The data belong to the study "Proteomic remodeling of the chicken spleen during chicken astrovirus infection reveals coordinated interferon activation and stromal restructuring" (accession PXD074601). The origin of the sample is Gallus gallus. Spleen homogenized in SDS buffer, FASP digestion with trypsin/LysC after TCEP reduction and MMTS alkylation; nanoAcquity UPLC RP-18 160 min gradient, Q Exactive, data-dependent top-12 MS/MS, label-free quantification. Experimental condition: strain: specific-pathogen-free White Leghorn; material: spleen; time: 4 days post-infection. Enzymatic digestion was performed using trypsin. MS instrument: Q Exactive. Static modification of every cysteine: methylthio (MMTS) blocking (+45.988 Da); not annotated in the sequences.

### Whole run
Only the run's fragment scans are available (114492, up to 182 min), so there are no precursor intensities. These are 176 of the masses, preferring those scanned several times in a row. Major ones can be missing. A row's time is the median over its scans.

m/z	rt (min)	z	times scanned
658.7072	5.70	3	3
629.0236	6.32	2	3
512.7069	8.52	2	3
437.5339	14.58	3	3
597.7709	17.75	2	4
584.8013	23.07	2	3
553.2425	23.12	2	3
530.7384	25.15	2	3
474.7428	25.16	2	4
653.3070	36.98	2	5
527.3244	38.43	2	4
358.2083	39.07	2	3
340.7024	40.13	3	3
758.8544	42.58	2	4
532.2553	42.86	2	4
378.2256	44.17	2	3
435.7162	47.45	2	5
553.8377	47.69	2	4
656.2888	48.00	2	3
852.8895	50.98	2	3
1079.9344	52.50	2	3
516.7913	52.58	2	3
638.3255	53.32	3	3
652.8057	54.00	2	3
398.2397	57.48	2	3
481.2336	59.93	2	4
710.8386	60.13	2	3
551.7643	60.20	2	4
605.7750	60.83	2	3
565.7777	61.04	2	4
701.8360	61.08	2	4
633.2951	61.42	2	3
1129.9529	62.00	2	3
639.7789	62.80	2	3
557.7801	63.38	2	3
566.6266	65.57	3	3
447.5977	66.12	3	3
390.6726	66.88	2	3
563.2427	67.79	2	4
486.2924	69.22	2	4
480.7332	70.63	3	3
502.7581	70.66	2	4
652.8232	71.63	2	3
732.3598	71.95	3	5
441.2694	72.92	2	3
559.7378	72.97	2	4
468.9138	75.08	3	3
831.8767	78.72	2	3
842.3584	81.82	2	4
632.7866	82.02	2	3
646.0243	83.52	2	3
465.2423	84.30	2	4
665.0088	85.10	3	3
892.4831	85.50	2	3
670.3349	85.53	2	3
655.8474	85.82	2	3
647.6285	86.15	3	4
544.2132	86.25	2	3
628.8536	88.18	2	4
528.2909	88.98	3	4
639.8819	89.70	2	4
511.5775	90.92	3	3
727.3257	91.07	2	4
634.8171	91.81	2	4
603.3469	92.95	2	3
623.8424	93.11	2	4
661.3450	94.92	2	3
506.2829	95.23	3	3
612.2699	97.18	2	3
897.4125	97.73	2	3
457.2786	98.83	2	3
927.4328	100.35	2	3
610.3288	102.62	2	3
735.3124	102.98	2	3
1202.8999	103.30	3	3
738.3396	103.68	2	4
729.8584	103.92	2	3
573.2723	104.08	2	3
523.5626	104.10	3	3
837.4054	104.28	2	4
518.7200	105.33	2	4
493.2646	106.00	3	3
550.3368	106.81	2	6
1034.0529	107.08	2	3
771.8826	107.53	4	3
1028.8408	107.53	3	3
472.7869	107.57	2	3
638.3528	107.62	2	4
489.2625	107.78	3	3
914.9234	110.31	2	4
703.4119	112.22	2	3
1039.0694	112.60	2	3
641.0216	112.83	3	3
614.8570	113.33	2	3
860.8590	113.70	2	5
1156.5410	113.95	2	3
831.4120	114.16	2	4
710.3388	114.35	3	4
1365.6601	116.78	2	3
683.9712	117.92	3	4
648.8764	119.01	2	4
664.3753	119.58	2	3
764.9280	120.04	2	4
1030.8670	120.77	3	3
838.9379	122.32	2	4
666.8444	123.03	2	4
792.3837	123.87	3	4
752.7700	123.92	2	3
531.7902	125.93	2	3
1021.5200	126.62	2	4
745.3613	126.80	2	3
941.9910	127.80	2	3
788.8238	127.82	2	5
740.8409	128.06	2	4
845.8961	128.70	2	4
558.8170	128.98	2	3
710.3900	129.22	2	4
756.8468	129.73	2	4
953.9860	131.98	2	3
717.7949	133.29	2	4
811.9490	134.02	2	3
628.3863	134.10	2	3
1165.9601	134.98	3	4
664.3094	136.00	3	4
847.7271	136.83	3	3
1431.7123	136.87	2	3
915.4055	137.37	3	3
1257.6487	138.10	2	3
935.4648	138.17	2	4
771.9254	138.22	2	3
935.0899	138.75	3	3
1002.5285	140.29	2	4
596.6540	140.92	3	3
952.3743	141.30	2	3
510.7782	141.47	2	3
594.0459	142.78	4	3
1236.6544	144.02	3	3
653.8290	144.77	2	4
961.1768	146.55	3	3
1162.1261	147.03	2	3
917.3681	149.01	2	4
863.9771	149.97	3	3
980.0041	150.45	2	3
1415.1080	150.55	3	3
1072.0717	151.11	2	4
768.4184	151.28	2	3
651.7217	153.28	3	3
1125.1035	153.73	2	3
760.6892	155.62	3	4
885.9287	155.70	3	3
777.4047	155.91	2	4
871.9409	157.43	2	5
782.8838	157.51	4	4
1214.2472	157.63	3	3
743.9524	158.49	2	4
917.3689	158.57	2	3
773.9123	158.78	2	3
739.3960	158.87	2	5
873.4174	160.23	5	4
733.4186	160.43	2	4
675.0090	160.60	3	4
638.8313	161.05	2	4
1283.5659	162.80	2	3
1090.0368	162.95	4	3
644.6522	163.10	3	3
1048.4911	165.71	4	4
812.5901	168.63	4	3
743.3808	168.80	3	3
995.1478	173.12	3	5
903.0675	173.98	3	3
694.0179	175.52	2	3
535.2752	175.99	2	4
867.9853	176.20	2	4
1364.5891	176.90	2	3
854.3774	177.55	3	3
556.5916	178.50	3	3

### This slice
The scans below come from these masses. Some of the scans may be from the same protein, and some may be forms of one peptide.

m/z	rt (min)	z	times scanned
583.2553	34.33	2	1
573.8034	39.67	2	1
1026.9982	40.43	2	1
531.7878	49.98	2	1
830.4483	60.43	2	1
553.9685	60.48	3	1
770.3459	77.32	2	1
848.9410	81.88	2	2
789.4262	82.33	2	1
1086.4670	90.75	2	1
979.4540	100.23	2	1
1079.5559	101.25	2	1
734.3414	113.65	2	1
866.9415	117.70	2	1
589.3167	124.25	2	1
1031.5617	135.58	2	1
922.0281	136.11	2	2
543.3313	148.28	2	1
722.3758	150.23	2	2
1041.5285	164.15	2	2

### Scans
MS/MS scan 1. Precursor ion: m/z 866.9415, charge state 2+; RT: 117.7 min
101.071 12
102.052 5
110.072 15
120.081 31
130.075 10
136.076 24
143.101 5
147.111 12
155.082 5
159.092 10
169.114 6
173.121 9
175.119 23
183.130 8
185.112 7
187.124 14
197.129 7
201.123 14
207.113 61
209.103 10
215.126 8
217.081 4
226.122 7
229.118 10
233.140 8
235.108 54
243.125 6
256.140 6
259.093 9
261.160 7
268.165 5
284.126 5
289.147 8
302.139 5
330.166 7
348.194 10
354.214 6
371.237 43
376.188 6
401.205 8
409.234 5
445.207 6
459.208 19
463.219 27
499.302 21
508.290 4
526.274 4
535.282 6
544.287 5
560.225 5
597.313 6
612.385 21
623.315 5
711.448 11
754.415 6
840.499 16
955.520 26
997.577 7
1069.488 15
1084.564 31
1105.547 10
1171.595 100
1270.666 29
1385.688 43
Candidate sequences:
#1 SFLDVSEDEVIQPVR - 0.99
Fragment annotation: 175.119 -> y1, 371.237 -> y3, 499.302 -> y4, 612.385 -> y5, 711.448 -> y6, 840.499 -> y7, 955.520 -> y8, 1084.564 -> y9, 1171.595 -> y10, 1270.666 -> y11, 1385.688 -> y12, 235.108 -> b2, 348.194 -> b3, 463.219 -> b4, 354.214 -> y3-17, 445.207 -> b4-18, 207.113 -> a2, 197.129 -> int. PV, 201.123 -> int. LD-28, 217.081 -> int. SE, 229.118 -> int. LD, 261.160 -> int. FL, 376.188 -> int. FLD, 101.071 -> imm Q, 120.081 -> imm F

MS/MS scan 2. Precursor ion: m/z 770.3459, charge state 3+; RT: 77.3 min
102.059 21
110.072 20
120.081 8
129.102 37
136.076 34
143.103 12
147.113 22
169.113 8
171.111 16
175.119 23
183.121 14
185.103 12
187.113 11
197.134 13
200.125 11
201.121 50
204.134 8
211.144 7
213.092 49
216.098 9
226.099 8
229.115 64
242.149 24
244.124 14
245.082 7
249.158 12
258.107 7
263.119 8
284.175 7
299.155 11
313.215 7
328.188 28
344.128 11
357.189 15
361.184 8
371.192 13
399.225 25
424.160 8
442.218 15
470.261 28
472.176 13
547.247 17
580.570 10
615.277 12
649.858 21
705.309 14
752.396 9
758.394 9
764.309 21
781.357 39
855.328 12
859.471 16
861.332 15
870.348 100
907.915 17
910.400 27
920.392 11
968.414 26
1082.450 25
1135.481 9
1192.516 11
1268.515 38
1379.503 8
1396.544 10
Candidate sequences: no confident match

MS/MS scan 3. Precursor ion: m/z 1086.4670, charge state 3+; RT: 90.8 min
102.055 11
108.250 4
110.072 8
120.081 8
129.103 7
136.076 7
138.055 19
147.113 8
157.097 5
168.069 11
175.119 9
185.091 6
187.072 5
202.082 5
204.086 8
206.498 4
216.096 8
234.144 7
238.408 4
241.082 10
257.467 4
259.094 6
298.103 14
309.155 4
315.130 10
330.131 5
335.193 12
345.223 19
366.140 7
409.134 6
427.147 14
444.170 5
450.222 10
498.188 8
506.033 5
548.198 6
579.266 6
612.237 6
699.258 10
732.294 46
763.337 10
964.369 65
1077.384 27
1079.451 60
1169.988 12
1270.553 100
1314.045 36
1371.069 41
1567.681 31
Candidate sequences:
#1 QGEEANSPSQDTEELDREAGEEFQEDTSK via the M+2 peak - 0.90
Fragment annotation: 147.113 -> y1, 234.144 -> y2, 335.193 -> y3, 450.222 -> y4, 579.266 -> y5, 763.337 -> y13^2, 1270.553 -> y22^2, 1314.045 -> y23^2, 1371.069 -> y24^2, 315.130 -> b3, 444.170 -> b4, 129.103 -> y1-18, 1169.988 -> y20-17^2, 298.103 -> b3-17, 427.147 -> b4-17, 498.188 -> b5-17, 612.237 -> b6-17, 699.258 -> b7-17, 157.097 -> int. SP-28, 185.091 -> int. SP, 187.072 -> int. GE, 202.082 -> int. NS, 216.096 -> int. SQ, 241.082 -> int. EE-18, 259.094 -> int. EE, 330.131 -> int. EEA, 102.055 -> imm E, 120.081 -> imm F

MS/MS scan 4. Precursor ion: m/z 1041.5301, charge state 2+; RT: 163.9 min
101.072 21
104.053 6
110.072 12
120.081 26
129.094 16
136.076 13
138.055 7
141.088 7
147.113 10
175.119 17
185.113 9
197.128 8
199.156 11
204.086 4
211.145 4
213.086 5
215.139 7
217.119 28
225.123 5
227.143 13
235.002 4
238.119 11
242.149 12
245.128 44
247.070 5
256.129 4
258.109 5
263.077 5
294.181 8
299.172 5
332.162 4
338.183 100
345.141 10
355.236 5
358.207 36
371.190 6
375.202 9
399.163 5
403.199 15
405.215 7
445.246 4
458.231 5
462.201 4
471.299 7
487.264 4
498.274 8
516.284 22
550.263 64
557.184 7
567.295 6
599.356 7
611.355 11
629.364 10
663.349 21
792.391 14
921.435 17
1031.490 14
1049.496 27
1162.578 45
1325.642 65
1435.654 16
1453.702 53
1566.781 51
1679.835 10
Candidate sequences:
#1 ASPFLLQYIQEEIPDYR - 0.65
#2 ASPFLIQYIQEEIPDYR - 0.30
I/L variants: identical fragment masses.
Fragment annotation, taking the likeliest candidate: 175.119 -> y1, 338.183 -> y2, 550.263 -> y4, 663.349 -> y5, 792.391 -> y6, 921.435 -> y7, 1049.496 -> y8, 1162.578 -> y9, 1325.642 -> y10, 1453.702 -> y11, 1566.781 -> y12, 256.129 -> b3, 403.199 -> b4, 516.284 -> b5, 629.364 -> b6, 1031.490 -> y8-18, 238.119 -> b3-18, 498.274 -> b5-18, 611.355 -> b6-18, 375.202 -> a4, 211.145 -> int. IP, 213.086 -> int. PD, 242.149 -> int. LQ, 245.128 -> int. PF, 258.109 -> int. QE, 332.162 -> int. SPF, 355.236 -> int. LLQ, 405.215 -> int. LQY, 445.246 -> int. SPFL, 471.299 -> int. PFLL, 599.356 -> int. PFLLQ, 101.072 -> imm Q, 120.081 -> imm F, 136.076 -> imm Y

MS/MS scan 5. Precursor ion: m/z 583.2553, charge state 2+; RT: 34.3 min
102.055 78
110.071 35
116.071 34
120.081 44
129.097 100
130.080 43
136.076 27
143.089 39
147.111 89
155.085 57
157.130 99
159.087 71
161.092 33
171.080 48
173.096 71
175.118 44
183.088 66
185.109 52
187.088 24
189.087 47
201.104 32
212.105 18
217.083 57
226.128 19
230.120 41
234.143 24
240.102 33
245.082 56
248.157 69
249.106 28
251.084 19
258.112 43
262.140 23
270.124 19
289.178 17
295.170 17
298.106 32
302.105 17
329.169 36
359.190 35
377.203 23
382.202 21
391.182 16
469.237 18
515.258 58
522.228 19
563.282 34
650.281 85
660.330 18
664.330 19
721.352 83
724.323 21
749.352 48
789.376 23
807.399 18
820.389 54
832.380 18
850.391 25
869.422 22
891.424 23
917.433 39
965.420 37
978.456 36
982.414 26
Candidate sequences:
#1 EADEGTWETK - 0.99
Fragment annotation: 147.111 -> y1, 248.157 -> y2, 377.203 -> y3, 563.282 -> y4, 664.330 -> y5, 721.352 -> y6, 850.391 -> y7, 965.420 -> y8, 359.190 -> y3-18, 832.380 -> y7-18, 298.106 -> b3-18, 102.055 -> a1
Probably co-isolated: STSAAVGAMEDK [z=2] - 189.087 -> b2, 262.140 -> y2, 391.182 -> y3, 650.281 -> y6, 749.352 -> y7, 820.389 -> y8, 891.424 -> y9, 978.456 -> y10

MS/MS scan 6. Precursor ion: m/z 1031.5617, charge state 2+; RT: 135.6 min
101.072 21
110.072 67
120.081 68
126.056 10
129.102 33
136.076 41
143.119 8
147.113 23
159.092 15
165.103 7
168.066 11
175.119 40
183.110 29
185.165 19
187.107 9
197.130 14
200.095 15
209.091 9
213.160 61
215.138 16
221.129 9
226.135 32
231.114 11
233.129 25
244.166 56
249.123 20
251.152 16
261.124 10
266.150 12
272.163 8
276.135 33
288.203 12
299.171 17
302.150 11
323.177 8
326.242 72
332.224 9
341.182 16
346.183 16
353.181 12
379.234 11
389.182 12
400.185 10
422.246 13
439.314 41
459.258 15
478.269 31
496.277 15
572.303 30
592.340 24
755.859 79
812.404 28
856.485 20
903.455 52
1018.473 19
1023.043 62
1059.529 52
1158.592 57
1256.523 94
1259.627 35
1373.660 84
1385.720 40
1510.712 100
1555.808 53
Candidate sequences:
#1 VLLLLHNLQDQVAQMGNR - 0.99
Fragment annotation: 175.119 -> y1, 346.183 -> y3, 903.455 -> y8, 1018.473 -> y9, 1259.627 -> y11, 1373.660 -> y12, 1510.712 -> y13, 755.859 -> y13^2, 812.404 -> y14^2, 213.160 -> b2, 326.242 -> b3, 185.165 -> a2, 1023.043 -> precursor-17^2, 299.171 -> int. QVA, 101.072 -> imm Q, 110.072 -> imm H

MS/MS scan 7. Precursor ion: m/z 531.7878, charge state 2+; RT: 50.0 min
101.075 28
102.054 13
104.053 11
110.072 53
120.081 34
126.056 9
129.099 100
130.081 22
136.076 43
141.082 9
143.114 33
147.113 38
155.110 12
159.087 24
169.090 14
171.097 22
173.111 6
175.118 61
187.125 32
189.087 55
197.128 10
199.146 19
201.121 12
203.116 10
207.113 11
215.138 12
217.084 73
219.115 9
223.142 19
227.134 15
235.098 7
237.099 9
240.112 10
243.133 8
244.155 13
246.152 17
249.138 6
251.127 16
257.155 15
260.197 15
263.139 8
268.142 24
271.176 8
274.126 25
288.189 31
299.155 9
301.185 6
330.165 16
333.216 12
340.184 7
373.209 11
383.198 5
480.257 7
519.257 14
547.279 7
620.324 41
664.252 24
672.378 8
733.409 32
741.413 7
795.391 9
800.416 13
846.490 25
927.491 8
Candidate sequences:
#1 SELLTGESVK - 0.80
Fragment annotation: 147.113 -> y1, 333.216 -> y3, 620.324 -> y6, 733.409 -> y7, 846.490 -> y8, 217.084 -> b2, 330.165 -> b3, 189.087 -> a2, 102.054 -> imm E

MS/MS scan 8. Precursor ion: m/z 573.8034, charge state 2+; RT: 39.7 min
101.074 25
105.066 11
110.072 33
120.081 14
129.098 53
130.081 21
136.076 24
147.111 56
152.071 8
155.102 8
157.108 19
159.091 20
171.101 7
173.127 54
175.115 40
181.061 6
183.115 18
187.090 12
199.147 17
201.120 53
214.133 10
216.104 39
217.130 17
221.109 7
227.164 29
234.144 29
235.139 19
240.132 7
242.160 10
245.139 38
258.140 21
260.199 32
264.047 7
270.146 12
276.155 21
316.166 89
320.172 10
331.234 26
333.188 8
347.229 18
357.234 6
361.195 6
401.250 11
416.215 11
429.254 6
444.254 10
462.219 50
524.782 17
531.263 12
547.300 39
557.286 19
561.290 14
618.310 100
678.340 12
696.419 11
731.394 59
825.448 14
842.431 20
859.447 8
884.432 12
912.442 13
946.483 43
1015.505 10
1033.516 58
Candidate sequences:
#1 ISSQIGVGEEK - 0.99
Fragment annotation: 147.111 -> y1, 276.155 -> y2, 462.219 -> y4, 561.290 -> y5, 618.310 -> y6, 731.394 -> y7, 859.447 -> y8, 946.483 -> y9, 1033.516 -> y10, 201.120 -> b2, 416.215 -> b4, 842.431 -> y8-17, 1015.505 -> y10-18, 183.115 -> b2-18, 270.146 -> b3-18, 173.127 -> a2

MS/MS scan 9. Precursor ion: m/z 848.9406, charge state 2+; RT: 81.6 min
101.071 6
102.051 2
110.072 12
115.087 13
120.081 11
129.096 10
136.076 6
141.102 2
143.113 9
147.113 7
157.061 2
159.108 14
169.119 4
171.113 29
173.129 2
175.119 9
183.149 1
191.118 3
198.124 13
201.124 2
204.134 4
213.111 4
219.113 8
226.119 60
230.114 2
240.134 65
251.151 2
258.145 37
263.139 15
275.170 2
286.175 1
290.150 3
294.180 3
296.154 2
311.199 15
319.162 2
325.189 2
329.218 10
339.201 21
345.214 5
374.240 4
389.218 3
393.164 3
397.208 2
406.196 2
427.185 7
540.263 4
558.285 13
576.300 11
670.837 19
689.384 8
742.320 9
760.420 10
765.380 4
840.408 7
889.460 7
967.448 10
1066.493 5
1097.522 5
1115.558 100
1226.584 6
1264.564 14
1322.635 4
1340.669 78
Candidate sequences:
#1 VASVPQPEEALSDVQK - 0.99
Fragment annotation: 147.113 -> y1, 275.170 -> y2, 374.240 -> y3, 576.300 -> y5, 689.384 -> y6, 760.420 -> y7, 889.460 -> y8, 1115.558 -> y10, 558.285 -> y10^2, 1340.669 -> y12, 670.837 -> y12^2, 171.113 -> b2, 258.145 -> b3, 1226.584 -> y11-17, 240.134 -> b3-18, 339.201 -> b4-18, 173.129 -> int. LS-28, 198.124 -> int. PQ-28, 201.124 -> int. LS, 226.119 -> int. PQ, 325.189 -> int. VPQ, 427.185 -> int. PEEA, 540.263 -> int. PEEAL, 101.071 -> imm Q

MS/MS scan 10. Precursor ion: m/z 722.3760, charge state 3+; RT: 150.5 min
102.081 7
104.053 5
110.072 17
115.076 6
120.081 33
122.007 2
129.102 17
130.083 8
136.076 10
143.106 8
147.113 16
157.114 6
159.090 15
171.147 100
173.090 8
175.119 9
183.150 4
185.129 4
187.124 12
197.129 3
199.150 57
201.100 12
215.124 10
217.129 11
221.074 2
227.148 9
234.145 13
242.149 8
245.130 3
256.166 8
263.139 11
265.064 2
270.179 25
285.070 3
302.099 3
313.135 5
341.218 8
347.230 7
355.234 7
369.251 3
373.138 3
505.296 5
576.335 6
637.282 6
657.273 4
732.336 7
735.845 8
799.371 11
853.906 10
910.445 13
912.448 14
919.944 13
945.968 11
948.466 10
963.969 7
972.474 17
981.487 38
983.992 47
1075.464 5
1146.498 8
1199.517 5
Candidate sequences: not identified

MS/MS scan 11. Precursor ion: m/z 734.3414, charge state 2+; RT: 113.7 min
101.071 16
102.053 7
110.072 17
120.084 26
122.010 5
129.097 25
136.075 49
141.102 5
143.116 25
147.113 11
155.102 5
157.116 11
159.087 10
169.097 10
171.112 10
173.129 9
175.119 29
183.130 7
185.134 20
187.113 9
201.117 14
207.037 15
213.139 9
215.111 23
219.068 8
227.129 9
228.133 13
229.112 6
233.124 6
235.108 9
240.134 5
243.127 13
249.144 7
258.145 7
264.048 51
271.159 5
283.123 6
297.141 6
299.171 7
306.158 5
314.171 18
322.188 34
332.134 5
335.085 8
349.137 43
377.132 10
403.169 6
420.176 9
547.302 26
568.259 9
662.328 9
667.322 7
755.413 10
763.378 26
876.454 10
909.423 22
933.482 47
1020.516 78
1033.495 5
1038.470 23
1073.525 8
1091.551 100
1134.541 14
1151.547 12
Candidate sequences:
#1 CGGIASGLTDQLMR - 0.99
Fragment annotation: 175.119 -> y1, 306.158 -> y2, 547.302 -> y4, 662.328 -> y5, 763.378 -> y6, 876.454 -> y7, 933.482 -> y8, 1020.516 -> y9, 1091.551 -> y10, 264.048 -> b3, 377.132 -> b4, 122.010 -> a1, 349.137 -> a4, 228.133 -> int. GGI, 240.134 -> int. SGL-18, 258.145 -> int. SGL, 299.171 -> int. GGIA, 101.071 -> imm Q

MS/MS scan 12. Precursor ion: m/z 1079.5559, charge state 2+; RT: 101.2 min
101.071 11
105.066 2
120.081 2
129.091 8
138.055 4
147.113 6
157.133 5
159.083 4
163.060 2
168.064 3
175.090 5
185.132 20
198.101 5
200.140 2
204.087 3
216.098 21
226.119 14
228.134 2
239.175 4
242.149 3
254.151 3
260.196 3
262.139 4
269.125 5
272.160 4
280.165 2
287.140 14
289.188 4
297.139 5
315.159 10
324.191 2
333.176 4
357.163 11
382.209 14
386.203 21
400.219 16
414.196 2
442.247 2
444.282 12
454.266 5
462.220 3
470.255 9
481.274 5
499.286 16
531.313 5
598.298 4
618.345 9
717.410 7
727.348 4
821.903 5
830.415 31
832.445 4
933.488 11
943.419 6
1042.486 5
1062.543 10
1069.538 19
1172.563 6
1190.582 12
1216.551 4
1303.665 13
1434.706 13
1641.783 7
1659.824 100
Candidate sequences:
#1 IASQVPQMLQETDVSSPSIK - 0.99
Fragment annotation: 147.113 -> y1, 260.196 -> y2, 444.282 -> y4, 531.313 -> y5, 618.345 -> y6, 717.410 -> y7, 832.445 -> y8, 933.488 -> y9, 1190.582 -> y11, 1303.665 -> y12, 1434.706 -> y13, 1659.824 -> y15, 830.415 -> y15^2, 272.160 -> b3, 400.219 -> b4, 499.286 -> b5, 821.903 -> y15-17^2, 254.151 -> b3-18, 382.209 -> b4-18, 481.274 -> b5-18, 157.133 -> a2, 200.140 -> int. QV-28, 216.098 -> int. SQ, 226.119 -> int. PQ, 228.134 -> int. QV, 242.149 -> int. LQ, 386.203 -> int. ASQV, 598.298 -> int. PQMLQ, 727.348 -> int. PQMLQE, 101.071 -> imm Q

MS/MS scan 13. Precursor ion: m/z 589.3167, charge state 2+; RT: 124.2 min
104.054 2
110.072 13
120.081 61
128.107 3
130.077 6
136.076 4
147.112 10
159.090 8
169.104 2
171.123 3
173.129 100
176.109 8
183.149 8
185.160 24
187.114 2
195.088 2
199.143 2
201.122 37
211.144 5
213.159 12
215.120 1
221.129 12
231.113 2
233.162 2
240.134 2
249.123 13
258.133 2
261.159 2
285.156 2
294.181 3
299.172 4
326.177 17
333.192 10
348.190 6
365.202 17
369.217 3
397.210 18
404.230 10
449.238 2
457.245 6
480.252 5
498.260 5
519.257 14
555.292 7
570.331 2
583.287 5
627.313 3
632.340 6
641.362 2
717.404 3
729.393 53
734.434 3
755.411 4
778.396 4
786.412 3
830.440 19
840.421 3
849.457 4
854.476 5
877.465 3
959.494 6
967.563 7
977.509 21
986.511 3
Candidate sequences:
#1 SLFTPIDAWK - 0.99
Fragment annotation: 147.112 -> y1, 333.192 -> y2, 404.230 -> y3, 519.257 -> y4, 632.340 -> y5, 729.393 -> y6, 365.202 -> y6^2, 830.440 -> y7, 977.509 -> y8, 201.122 -> b2, 348.190 -> b3, 449.238 -> b4, 959.494 -> y8-18, 480.252 -> y8-18^2, 641.362 -> b6-18, 173.129 -> a2, 183.149 -> int. PI-28, 211.144 -> int. PI, 221.129 -> int. FT-28, 231.113 -> int. FT-18, 233.162 -> int. LF-28, 249.123 -> int. FT, 261.159 -> int. LF, 397.210 -> int. PIDA, 583.287 -> int. PIDAW, 120.081 -> imm F, 159.090 -> imm W

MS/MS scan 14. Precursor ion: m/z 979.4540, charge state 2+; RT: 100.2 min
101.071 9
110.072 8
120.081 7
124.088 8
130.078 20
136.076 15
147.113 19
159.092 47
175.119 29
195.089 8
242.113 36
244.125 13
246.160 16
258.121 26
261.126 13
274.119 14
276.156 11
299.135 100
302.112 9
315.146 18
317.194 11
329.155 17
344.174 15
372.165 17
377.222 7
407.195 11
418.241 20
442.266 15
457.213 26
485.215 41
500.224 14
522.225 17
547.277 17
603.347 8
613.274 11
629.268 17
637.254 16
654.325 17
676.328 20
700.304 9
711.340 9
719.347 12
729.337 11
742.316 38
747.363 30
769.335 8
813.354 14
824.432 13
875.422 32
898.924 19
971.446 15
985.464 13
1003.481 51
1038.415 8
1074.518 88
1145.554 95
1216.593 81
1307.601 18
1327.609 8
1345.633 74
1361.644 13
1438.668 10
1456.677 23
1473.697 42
Candidate sequences:
#1 [+42.0106]-AAGGWQEAAAQQAEETAAR - 0.99
Fragment annotation: 175.119 -> y1, 317.194 -> y3, 418.241 -> y4, 676.328 -> y6, 747.363 -> y7, 875.422 -> y8, 1003.481 -> y9, 1074.518 -> y10, 1145.554 -> y11, 1216.593 -> y12, 1345.633 -> y13, 1473.697 -> y14, 242.113 -> b3, 299.135 -> b4, 485.215 -> b5, 613.274 -> b6, 742.316 -> b7, 813.354 -> b8, 985.464 -> y9-18, 1456.677 -> y14-17, 315.146 -> int. WQ, 372.165 -> int. GWQ, 101.071 -> imm Q, 159.092 -> imm W

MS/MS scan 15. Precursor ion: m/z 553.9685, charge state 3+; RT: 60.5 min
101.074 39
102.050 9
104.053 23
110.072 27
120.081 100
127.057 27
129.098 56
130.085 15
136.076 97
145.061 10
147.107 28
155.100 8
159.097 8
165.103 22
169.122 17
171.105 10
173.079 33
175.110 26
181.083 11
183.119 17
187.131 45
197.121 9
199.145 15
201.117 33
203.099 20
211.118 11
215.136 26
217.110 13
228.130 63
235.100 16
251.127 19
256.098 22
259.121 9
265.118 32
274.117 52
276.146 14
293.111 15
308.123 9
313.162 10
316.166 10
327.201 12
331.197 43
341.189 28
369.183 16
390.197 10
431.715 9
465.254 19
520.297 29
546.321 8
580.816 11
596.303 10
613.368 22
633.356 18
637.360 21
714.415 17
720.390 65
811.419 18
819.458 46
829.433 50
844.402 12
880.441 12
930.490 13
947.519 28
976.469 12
Candidate sequences:
#1 GDTLLNVQVSSSKPSK - 0.99
Fragment annotation: 331.197 -> y3, 546.321 -> y5, 633.356 -> y6, 720.390 -> y7, 819.458 -> y8, 947.519 -> y9, 580.816 -> y11^2, 637.360 -> y12^2, 130.085 -> y1-17, 930.490 -> y9-17, 465.254 -> y9-18^2, 596.303 -> b6-18, 145.061 -> a2, 327.201 -> int. LNV, 390.197 -> int. SSSK

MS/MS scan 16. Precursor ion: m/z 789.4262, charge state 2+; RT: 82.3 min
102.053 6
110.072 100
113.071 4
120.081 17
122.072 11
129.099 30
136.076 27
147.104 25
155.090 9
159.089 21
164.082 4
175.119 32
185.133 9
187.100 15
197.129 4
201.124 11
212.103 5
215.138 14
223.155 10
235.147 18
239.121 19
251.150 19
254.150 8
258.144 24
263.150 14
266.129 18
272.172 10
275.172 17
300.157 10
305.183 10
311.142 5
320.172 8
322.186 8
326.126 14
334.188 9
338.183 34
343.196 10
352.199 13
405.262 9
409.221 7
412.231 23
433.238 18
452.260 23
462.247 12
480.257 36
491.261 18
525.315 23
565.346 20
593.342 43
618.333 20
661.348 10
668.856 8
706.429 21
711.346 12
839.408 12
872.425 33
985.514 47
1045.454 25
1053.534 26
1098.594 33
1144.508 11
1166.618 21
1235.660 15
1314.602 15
Candidate sequences:
#1 AGLTHLITMDLHQK - 0.65
#2 AGLTHIITMDLHQK - 0.30
I/L variants: identical fragment masses.
Fragment annotation, taking the likeliest candidate: 275.172 -> y2, 412.231 -> y3, 525.315 -> y4, 872.425 -> y7, 985.514 -> y8, 1098.594 -> y9, 1235.660 -> y10, 618.333 -> y10^2, 668.856 -> y11^2, 343.196 -> b4, 480.257 -> b5, 593.342 -> b6, 706.429 -> b7, 1053.534 -> b10, 1166.618 -> b11, 258.144 -> y2-17, 462.247 -> b5-18, 452.260 -> a5, 565.346 -> a6, 197.129 -> int. LT-18, 215.138 -> int. LT, 223.155 -> int. HL-28, 251.150 -> int. HL, 334.188 -> int. LTH-18, 352.199 -> int. LTH, 409.221 -> int. GLTH, 110.072 -> imm H

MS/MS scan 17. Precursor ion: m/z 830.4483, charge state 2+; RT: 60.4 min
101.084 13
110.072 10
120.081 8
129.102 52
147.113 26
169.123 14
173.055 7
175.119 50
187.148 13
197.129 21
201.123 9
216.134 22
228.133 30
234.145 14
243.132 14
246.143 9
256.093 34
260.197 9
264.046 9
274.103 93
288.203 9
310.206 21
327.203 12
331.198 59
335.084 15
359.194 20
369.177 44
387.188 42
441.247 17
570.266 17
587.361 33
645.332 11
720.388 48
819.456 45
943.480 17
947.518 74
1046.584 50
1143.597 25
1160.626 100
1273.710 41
Same neutral mass as scan 15, at another charge and at about the same time. Recurring here: scan 15's y3, y7, y8 and y9.
Candidate sequences:
#1 GDTLLNVQVSSSKPSK - 0.99
Fragment annotation: 147.113 -> y1, 234.145 -> y2, 331.198 -> y3, 720.388 -> y7, 819.456 -> y8, 947.518 -> y9, 1046.584 -> y10, 1160.626 -> y11, 1273.710 -> y12, 173.055 -> b2, 274.103 -> b3, 387.188 -> b4, 129.102 -> y1-18, 216.134 -> y2-18, 1143.597 -> y11-17, 256.093 -> b3-18, 369.177 -> b4-18, 359.194 -> a4, 228.133 -> int. LN, 327.203 -> int. LNV, 441.247 -> int. NVQV

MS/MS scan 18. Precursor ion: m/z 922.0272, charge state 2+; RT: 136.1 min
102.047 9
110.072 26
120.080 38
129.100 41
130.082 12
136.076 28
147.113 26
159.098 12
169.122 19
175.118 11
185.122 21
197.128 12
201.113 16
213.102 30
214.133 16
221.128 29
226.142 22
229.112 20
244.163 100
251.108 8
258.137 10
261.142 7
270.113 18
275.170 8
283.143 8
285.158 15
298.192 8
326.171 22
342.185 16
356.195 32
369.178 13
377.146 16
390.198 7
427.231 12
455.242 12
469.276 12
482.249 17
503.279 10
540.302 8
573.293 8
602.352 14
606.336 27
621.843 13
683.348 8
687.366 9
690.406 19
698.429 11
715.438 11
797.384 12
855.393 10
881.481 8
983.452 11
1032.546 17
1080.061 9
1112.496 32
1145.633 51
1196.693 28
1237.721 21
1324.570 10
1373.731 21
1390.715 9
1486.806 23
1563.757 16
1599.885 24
Candidate sequences:
#1 NVAAIHPSLEIPMLIPK - 0.99
Fragment annotation: 147.113 -> y1, 244.163 -> y2, 698.429 -> y6, 1237.721 -> y11, 285.158 -> b3, 356.195 -> b4, 469.276 -> b5, 606.336 -> b6, 1032.546 -> b10, 1145.633 -> b11, 621.843 -> b12^2, 1373.731 -> b13, 687.366 -> b13^2, 1486.806 -> b14, 1599.885 -> b15, 342.185 -> int. IPM, 540.302 -> int. PSLEI, 110.072 -> imm H

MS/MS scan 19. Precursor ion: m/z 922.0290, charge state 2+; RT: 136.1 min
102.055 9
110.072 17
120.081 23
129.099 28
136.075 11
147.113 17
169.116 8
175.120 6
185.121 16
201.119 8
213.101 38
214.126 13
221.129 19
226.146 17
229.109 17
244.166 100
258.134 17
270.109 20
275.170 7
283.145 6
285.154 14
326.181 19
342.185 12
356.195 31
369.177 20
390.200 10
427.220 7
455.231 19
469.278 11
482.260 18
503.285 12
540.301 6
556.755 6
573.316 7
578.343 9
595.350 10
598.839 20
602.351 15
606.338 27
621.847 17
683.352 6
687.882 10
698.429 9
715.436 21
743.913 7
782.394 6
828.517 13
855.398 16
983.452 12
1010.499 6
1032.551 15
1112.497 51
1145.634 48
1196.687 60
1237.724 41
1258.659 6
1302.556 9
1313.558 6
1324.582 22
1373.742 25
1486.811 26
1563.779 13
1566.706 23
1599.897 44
The same precursor as scan 18 and at about the same time. The peaks in common include scan 18's b11, b12^2, b14, b15, y1, y2, y6 and y11.
Candidate sequences:
#1 NVAAIHPSLEIPMLIPK - 0.99
Fragment annotation: 147.113 -> y1, 244.166 -> y2, 698.429 -> y6, 1237.724 -> y11, 285.154 -> b3, 356.195 -> b4, 469.278 -> b5, 606.338 -> b6, 1032.551 -> b10, 1145.634 -> b11, 573.316 -> b11^2, 621.847 -> b12^2, 1486.811 -> b14, 743.913 -> b14^2, 1599.897 -> b15, 578.343 -> a6, 342.185 -> int. IPM, 427.220 -> int. PSLE, 540.301 -> int. PSLEI, 102.055 -> imm E, 110.072 -> imm H

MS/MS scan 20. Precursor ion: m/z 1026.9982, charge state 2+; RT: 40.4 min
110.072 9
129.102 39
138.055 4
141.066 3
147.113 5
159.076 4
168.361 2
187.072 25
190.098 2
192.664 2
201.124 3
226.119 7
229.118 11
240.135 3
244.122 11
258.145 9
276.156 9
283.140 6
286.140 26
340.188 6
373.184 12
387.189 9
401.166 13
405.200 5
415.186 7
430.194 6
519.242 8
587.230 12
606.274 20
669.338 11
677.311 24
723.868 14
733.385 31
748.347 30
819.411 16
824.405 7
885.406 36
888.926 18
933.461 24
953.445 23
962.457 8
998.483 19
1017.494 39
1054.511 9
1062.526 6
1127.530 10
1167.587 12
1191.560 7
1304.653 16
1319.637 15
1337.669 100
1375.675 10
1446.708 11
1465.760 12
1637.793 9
Candidate sequences:
#1 GEVEGDKPLEIHAASNEEK via the M+1 peak - 0.90
Fragment annotation: 147.113 -> y1, 276.156 -> y2, 405.200 -> y3, 519.242 -> y4, 606.274 -> y5, 677.311 -> y6, 748.347 -> y7, 885.406 -> y8, 998.483 -> y9, 1127.530 -> y10, 1337.669 -> y12, 669.338 -> y12^2, 1465.760 -> y13, 733.385 -> y13^2, 1637.793 -> y15, 819.411 -> y15^2, 933.461 -> y17^2, 187.072 -> b2, 286.140 -> b3, 415.186 -> b4, 587.230 -> b6, 1054.511 -> b10, 1167.587 -> b11, 1304.653 -> b12, 1375.675 -> b13, 1446.708 -> b14, 723.868 -> b14^2, 824.405 -> b16^2, 888.926 -> b17^2, 953.445 -> b18^2, 129.102 -> y1-18, 387.189 -> y3-18, 159.076 -> a2, 258.145 -> a3, 1017.494 -> precursor-18^2, 201.124 -> int. EV-28, 229.118 -> int. EV, 340.188 -> int. PLE, 401.166 -> int. VEGD, 430.194 -> int. EGDK, 110.072 -> imm H

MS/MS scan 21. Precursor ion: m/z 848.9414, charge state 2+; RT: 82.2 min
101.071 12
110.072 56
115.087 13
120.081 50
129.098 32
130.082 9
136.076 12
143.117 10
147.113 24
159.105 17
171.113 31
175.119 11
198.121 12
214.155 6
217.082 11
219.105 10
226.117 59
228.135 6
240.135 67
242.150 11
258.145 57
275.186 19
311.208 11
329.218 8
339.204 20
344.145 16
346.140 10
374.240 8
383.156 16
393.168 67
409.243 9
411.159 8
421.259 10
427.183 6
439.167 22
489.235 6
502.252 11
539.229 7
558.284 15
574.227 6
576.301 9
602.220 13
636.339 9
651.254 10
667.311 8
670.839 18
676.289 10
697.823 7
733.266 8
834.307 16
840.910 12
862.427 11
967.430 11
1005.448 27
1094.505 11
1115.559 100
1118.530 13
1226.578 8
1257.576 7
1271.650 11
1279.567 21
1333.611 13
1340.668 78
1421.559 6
Same precursor as scan 9. Shared peaks include scan 9's b3, y1, y3, y5, y10, y10^2, y12 and y12^2.
Candidate sequences:
#1 VASVPQPEEALSDVQK - 0.90
Fragment annotation: 147.113 -> y1, 374.240 -> y3, 576.301 -> y5, 1115.559 -> y10, 558.284 -> y10^2, 1340.668 -> y12, 670.839 -> y12^2, 171.113 -> b2, 258.145 -> b3, 240.135 -> b3-18, 339.204 -> b4-18, 143.117 -> a2, 427.183 -> int. PEEA, 101.071 -> imm Q

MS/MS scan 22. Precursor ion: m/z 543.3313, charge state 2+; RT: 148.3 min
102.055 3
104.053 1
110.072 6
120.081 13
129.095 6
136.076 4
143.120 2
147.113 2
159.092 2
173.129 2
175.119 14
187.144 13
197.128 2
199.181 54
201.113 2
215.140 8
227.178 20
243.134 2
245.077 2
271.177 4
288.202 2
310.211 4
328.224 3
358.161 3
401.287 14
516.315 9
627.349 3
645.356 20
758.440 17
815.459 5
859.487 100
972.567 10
Candidate sequences:
#1 IITLEDLLR - 0.99
Fragment annotation: 175.119 -> y1, 288.202 -> y2, 401.287 -> y3, 516.315 -> y4, 645.356 -> y5, 758.440 -> y6, 859.487 -> y7, 972.567 -> y8, 227.178 -> b2, 328.224 -> b3, 271.177 -> y2-17, 627.349 -> y5-18, 310.211 -> b3-18, 199.181 -> a2, 187.144 -> int. IT-28, 197.128 -> int. IT-18, 215.140 -> int. IT, 243.134 -> int. LE, 245.077 -> int. ED, 358.161 -> int. LED, 102.055 -> imm E

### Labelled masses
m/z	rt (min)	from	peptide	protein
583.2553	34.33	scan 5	EADEGTWETK	MTDH
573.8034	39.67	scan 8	ISSQIGVGEEK	MTDH
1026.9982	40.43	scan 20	GEVEGDKPLEIHAASNEEK via the M+1 peak	-
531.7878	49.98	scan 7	SELLTGESVK (uncertain)	SUN1, if the peptide is right
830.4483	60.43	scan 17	GDTLLNVQVSSSKPSK	MTDH
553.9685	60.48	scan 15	GDTLLNVQVSSSKPSK	MTDH
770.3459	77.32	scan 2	unknown	-
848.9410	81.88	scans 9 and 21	VASVPQPEEALSDVQK	MTDH
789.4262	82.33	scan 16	AGLTHLITMDLHQK (I or L uncertain)	PRPSAP2
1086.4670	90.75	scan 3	QGEEANSPSQDTEELDREAGEEFQEDTSK via the M+2 peak	MTDH
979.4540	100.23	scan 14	[+42.0106]-AAGGWQEAAAQQAEETAAR	MTDH
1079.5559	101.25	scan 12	IASQVPQMLQETDVSSPSIK	MTDH
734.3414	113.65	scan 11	CGGIASGLTDQLMR	TIAL1
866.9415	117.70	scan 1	SFLDVSEDEVIQPVR	MTDH
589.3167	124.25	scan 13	SLFTPIDAWK	MTDH
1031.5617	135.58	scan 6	VLLLLHNLQDQVAQMGNR	SUN1
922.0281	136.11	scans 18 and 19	NVAAIHPSLEIPMLIPK	a variant or close relative of PRPSAP2
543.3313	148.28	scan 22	IITLEDLLR	SUN1
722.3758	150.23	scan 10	unknown	-
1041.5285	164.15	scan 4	ASPFLLQYIQEEIPDYR (I or L uncertain)	PRPSAP2

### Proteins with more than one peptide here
- Scans 1, 3, 5, 8, 9, 12, 13, 14, 15, 17 and 21: 9 peptides of Metadherin (MTDH, A0A8V0YA02). These scans cover residues 2-20, 136-150, 190-199, 254-269, 299-309, 355-364, 450-465, 496-524 and 570-589 of its 620 residues.
- Scans 4, 16, 18 and 19: 3 peptides of Phosphoribosyl pyrophosphate synthase-associated protein 2 (PRPSAP2, Q5ZL26) or of its close relatives.
- Scans 6 and 22: 2 peptides of Sad1 and UNC84 domain containing 1 (SUN1, A0A8V0ZH50). These scans cover residues 493-510 and 547-555 of its 897 residues. Scan 7 may belong here too.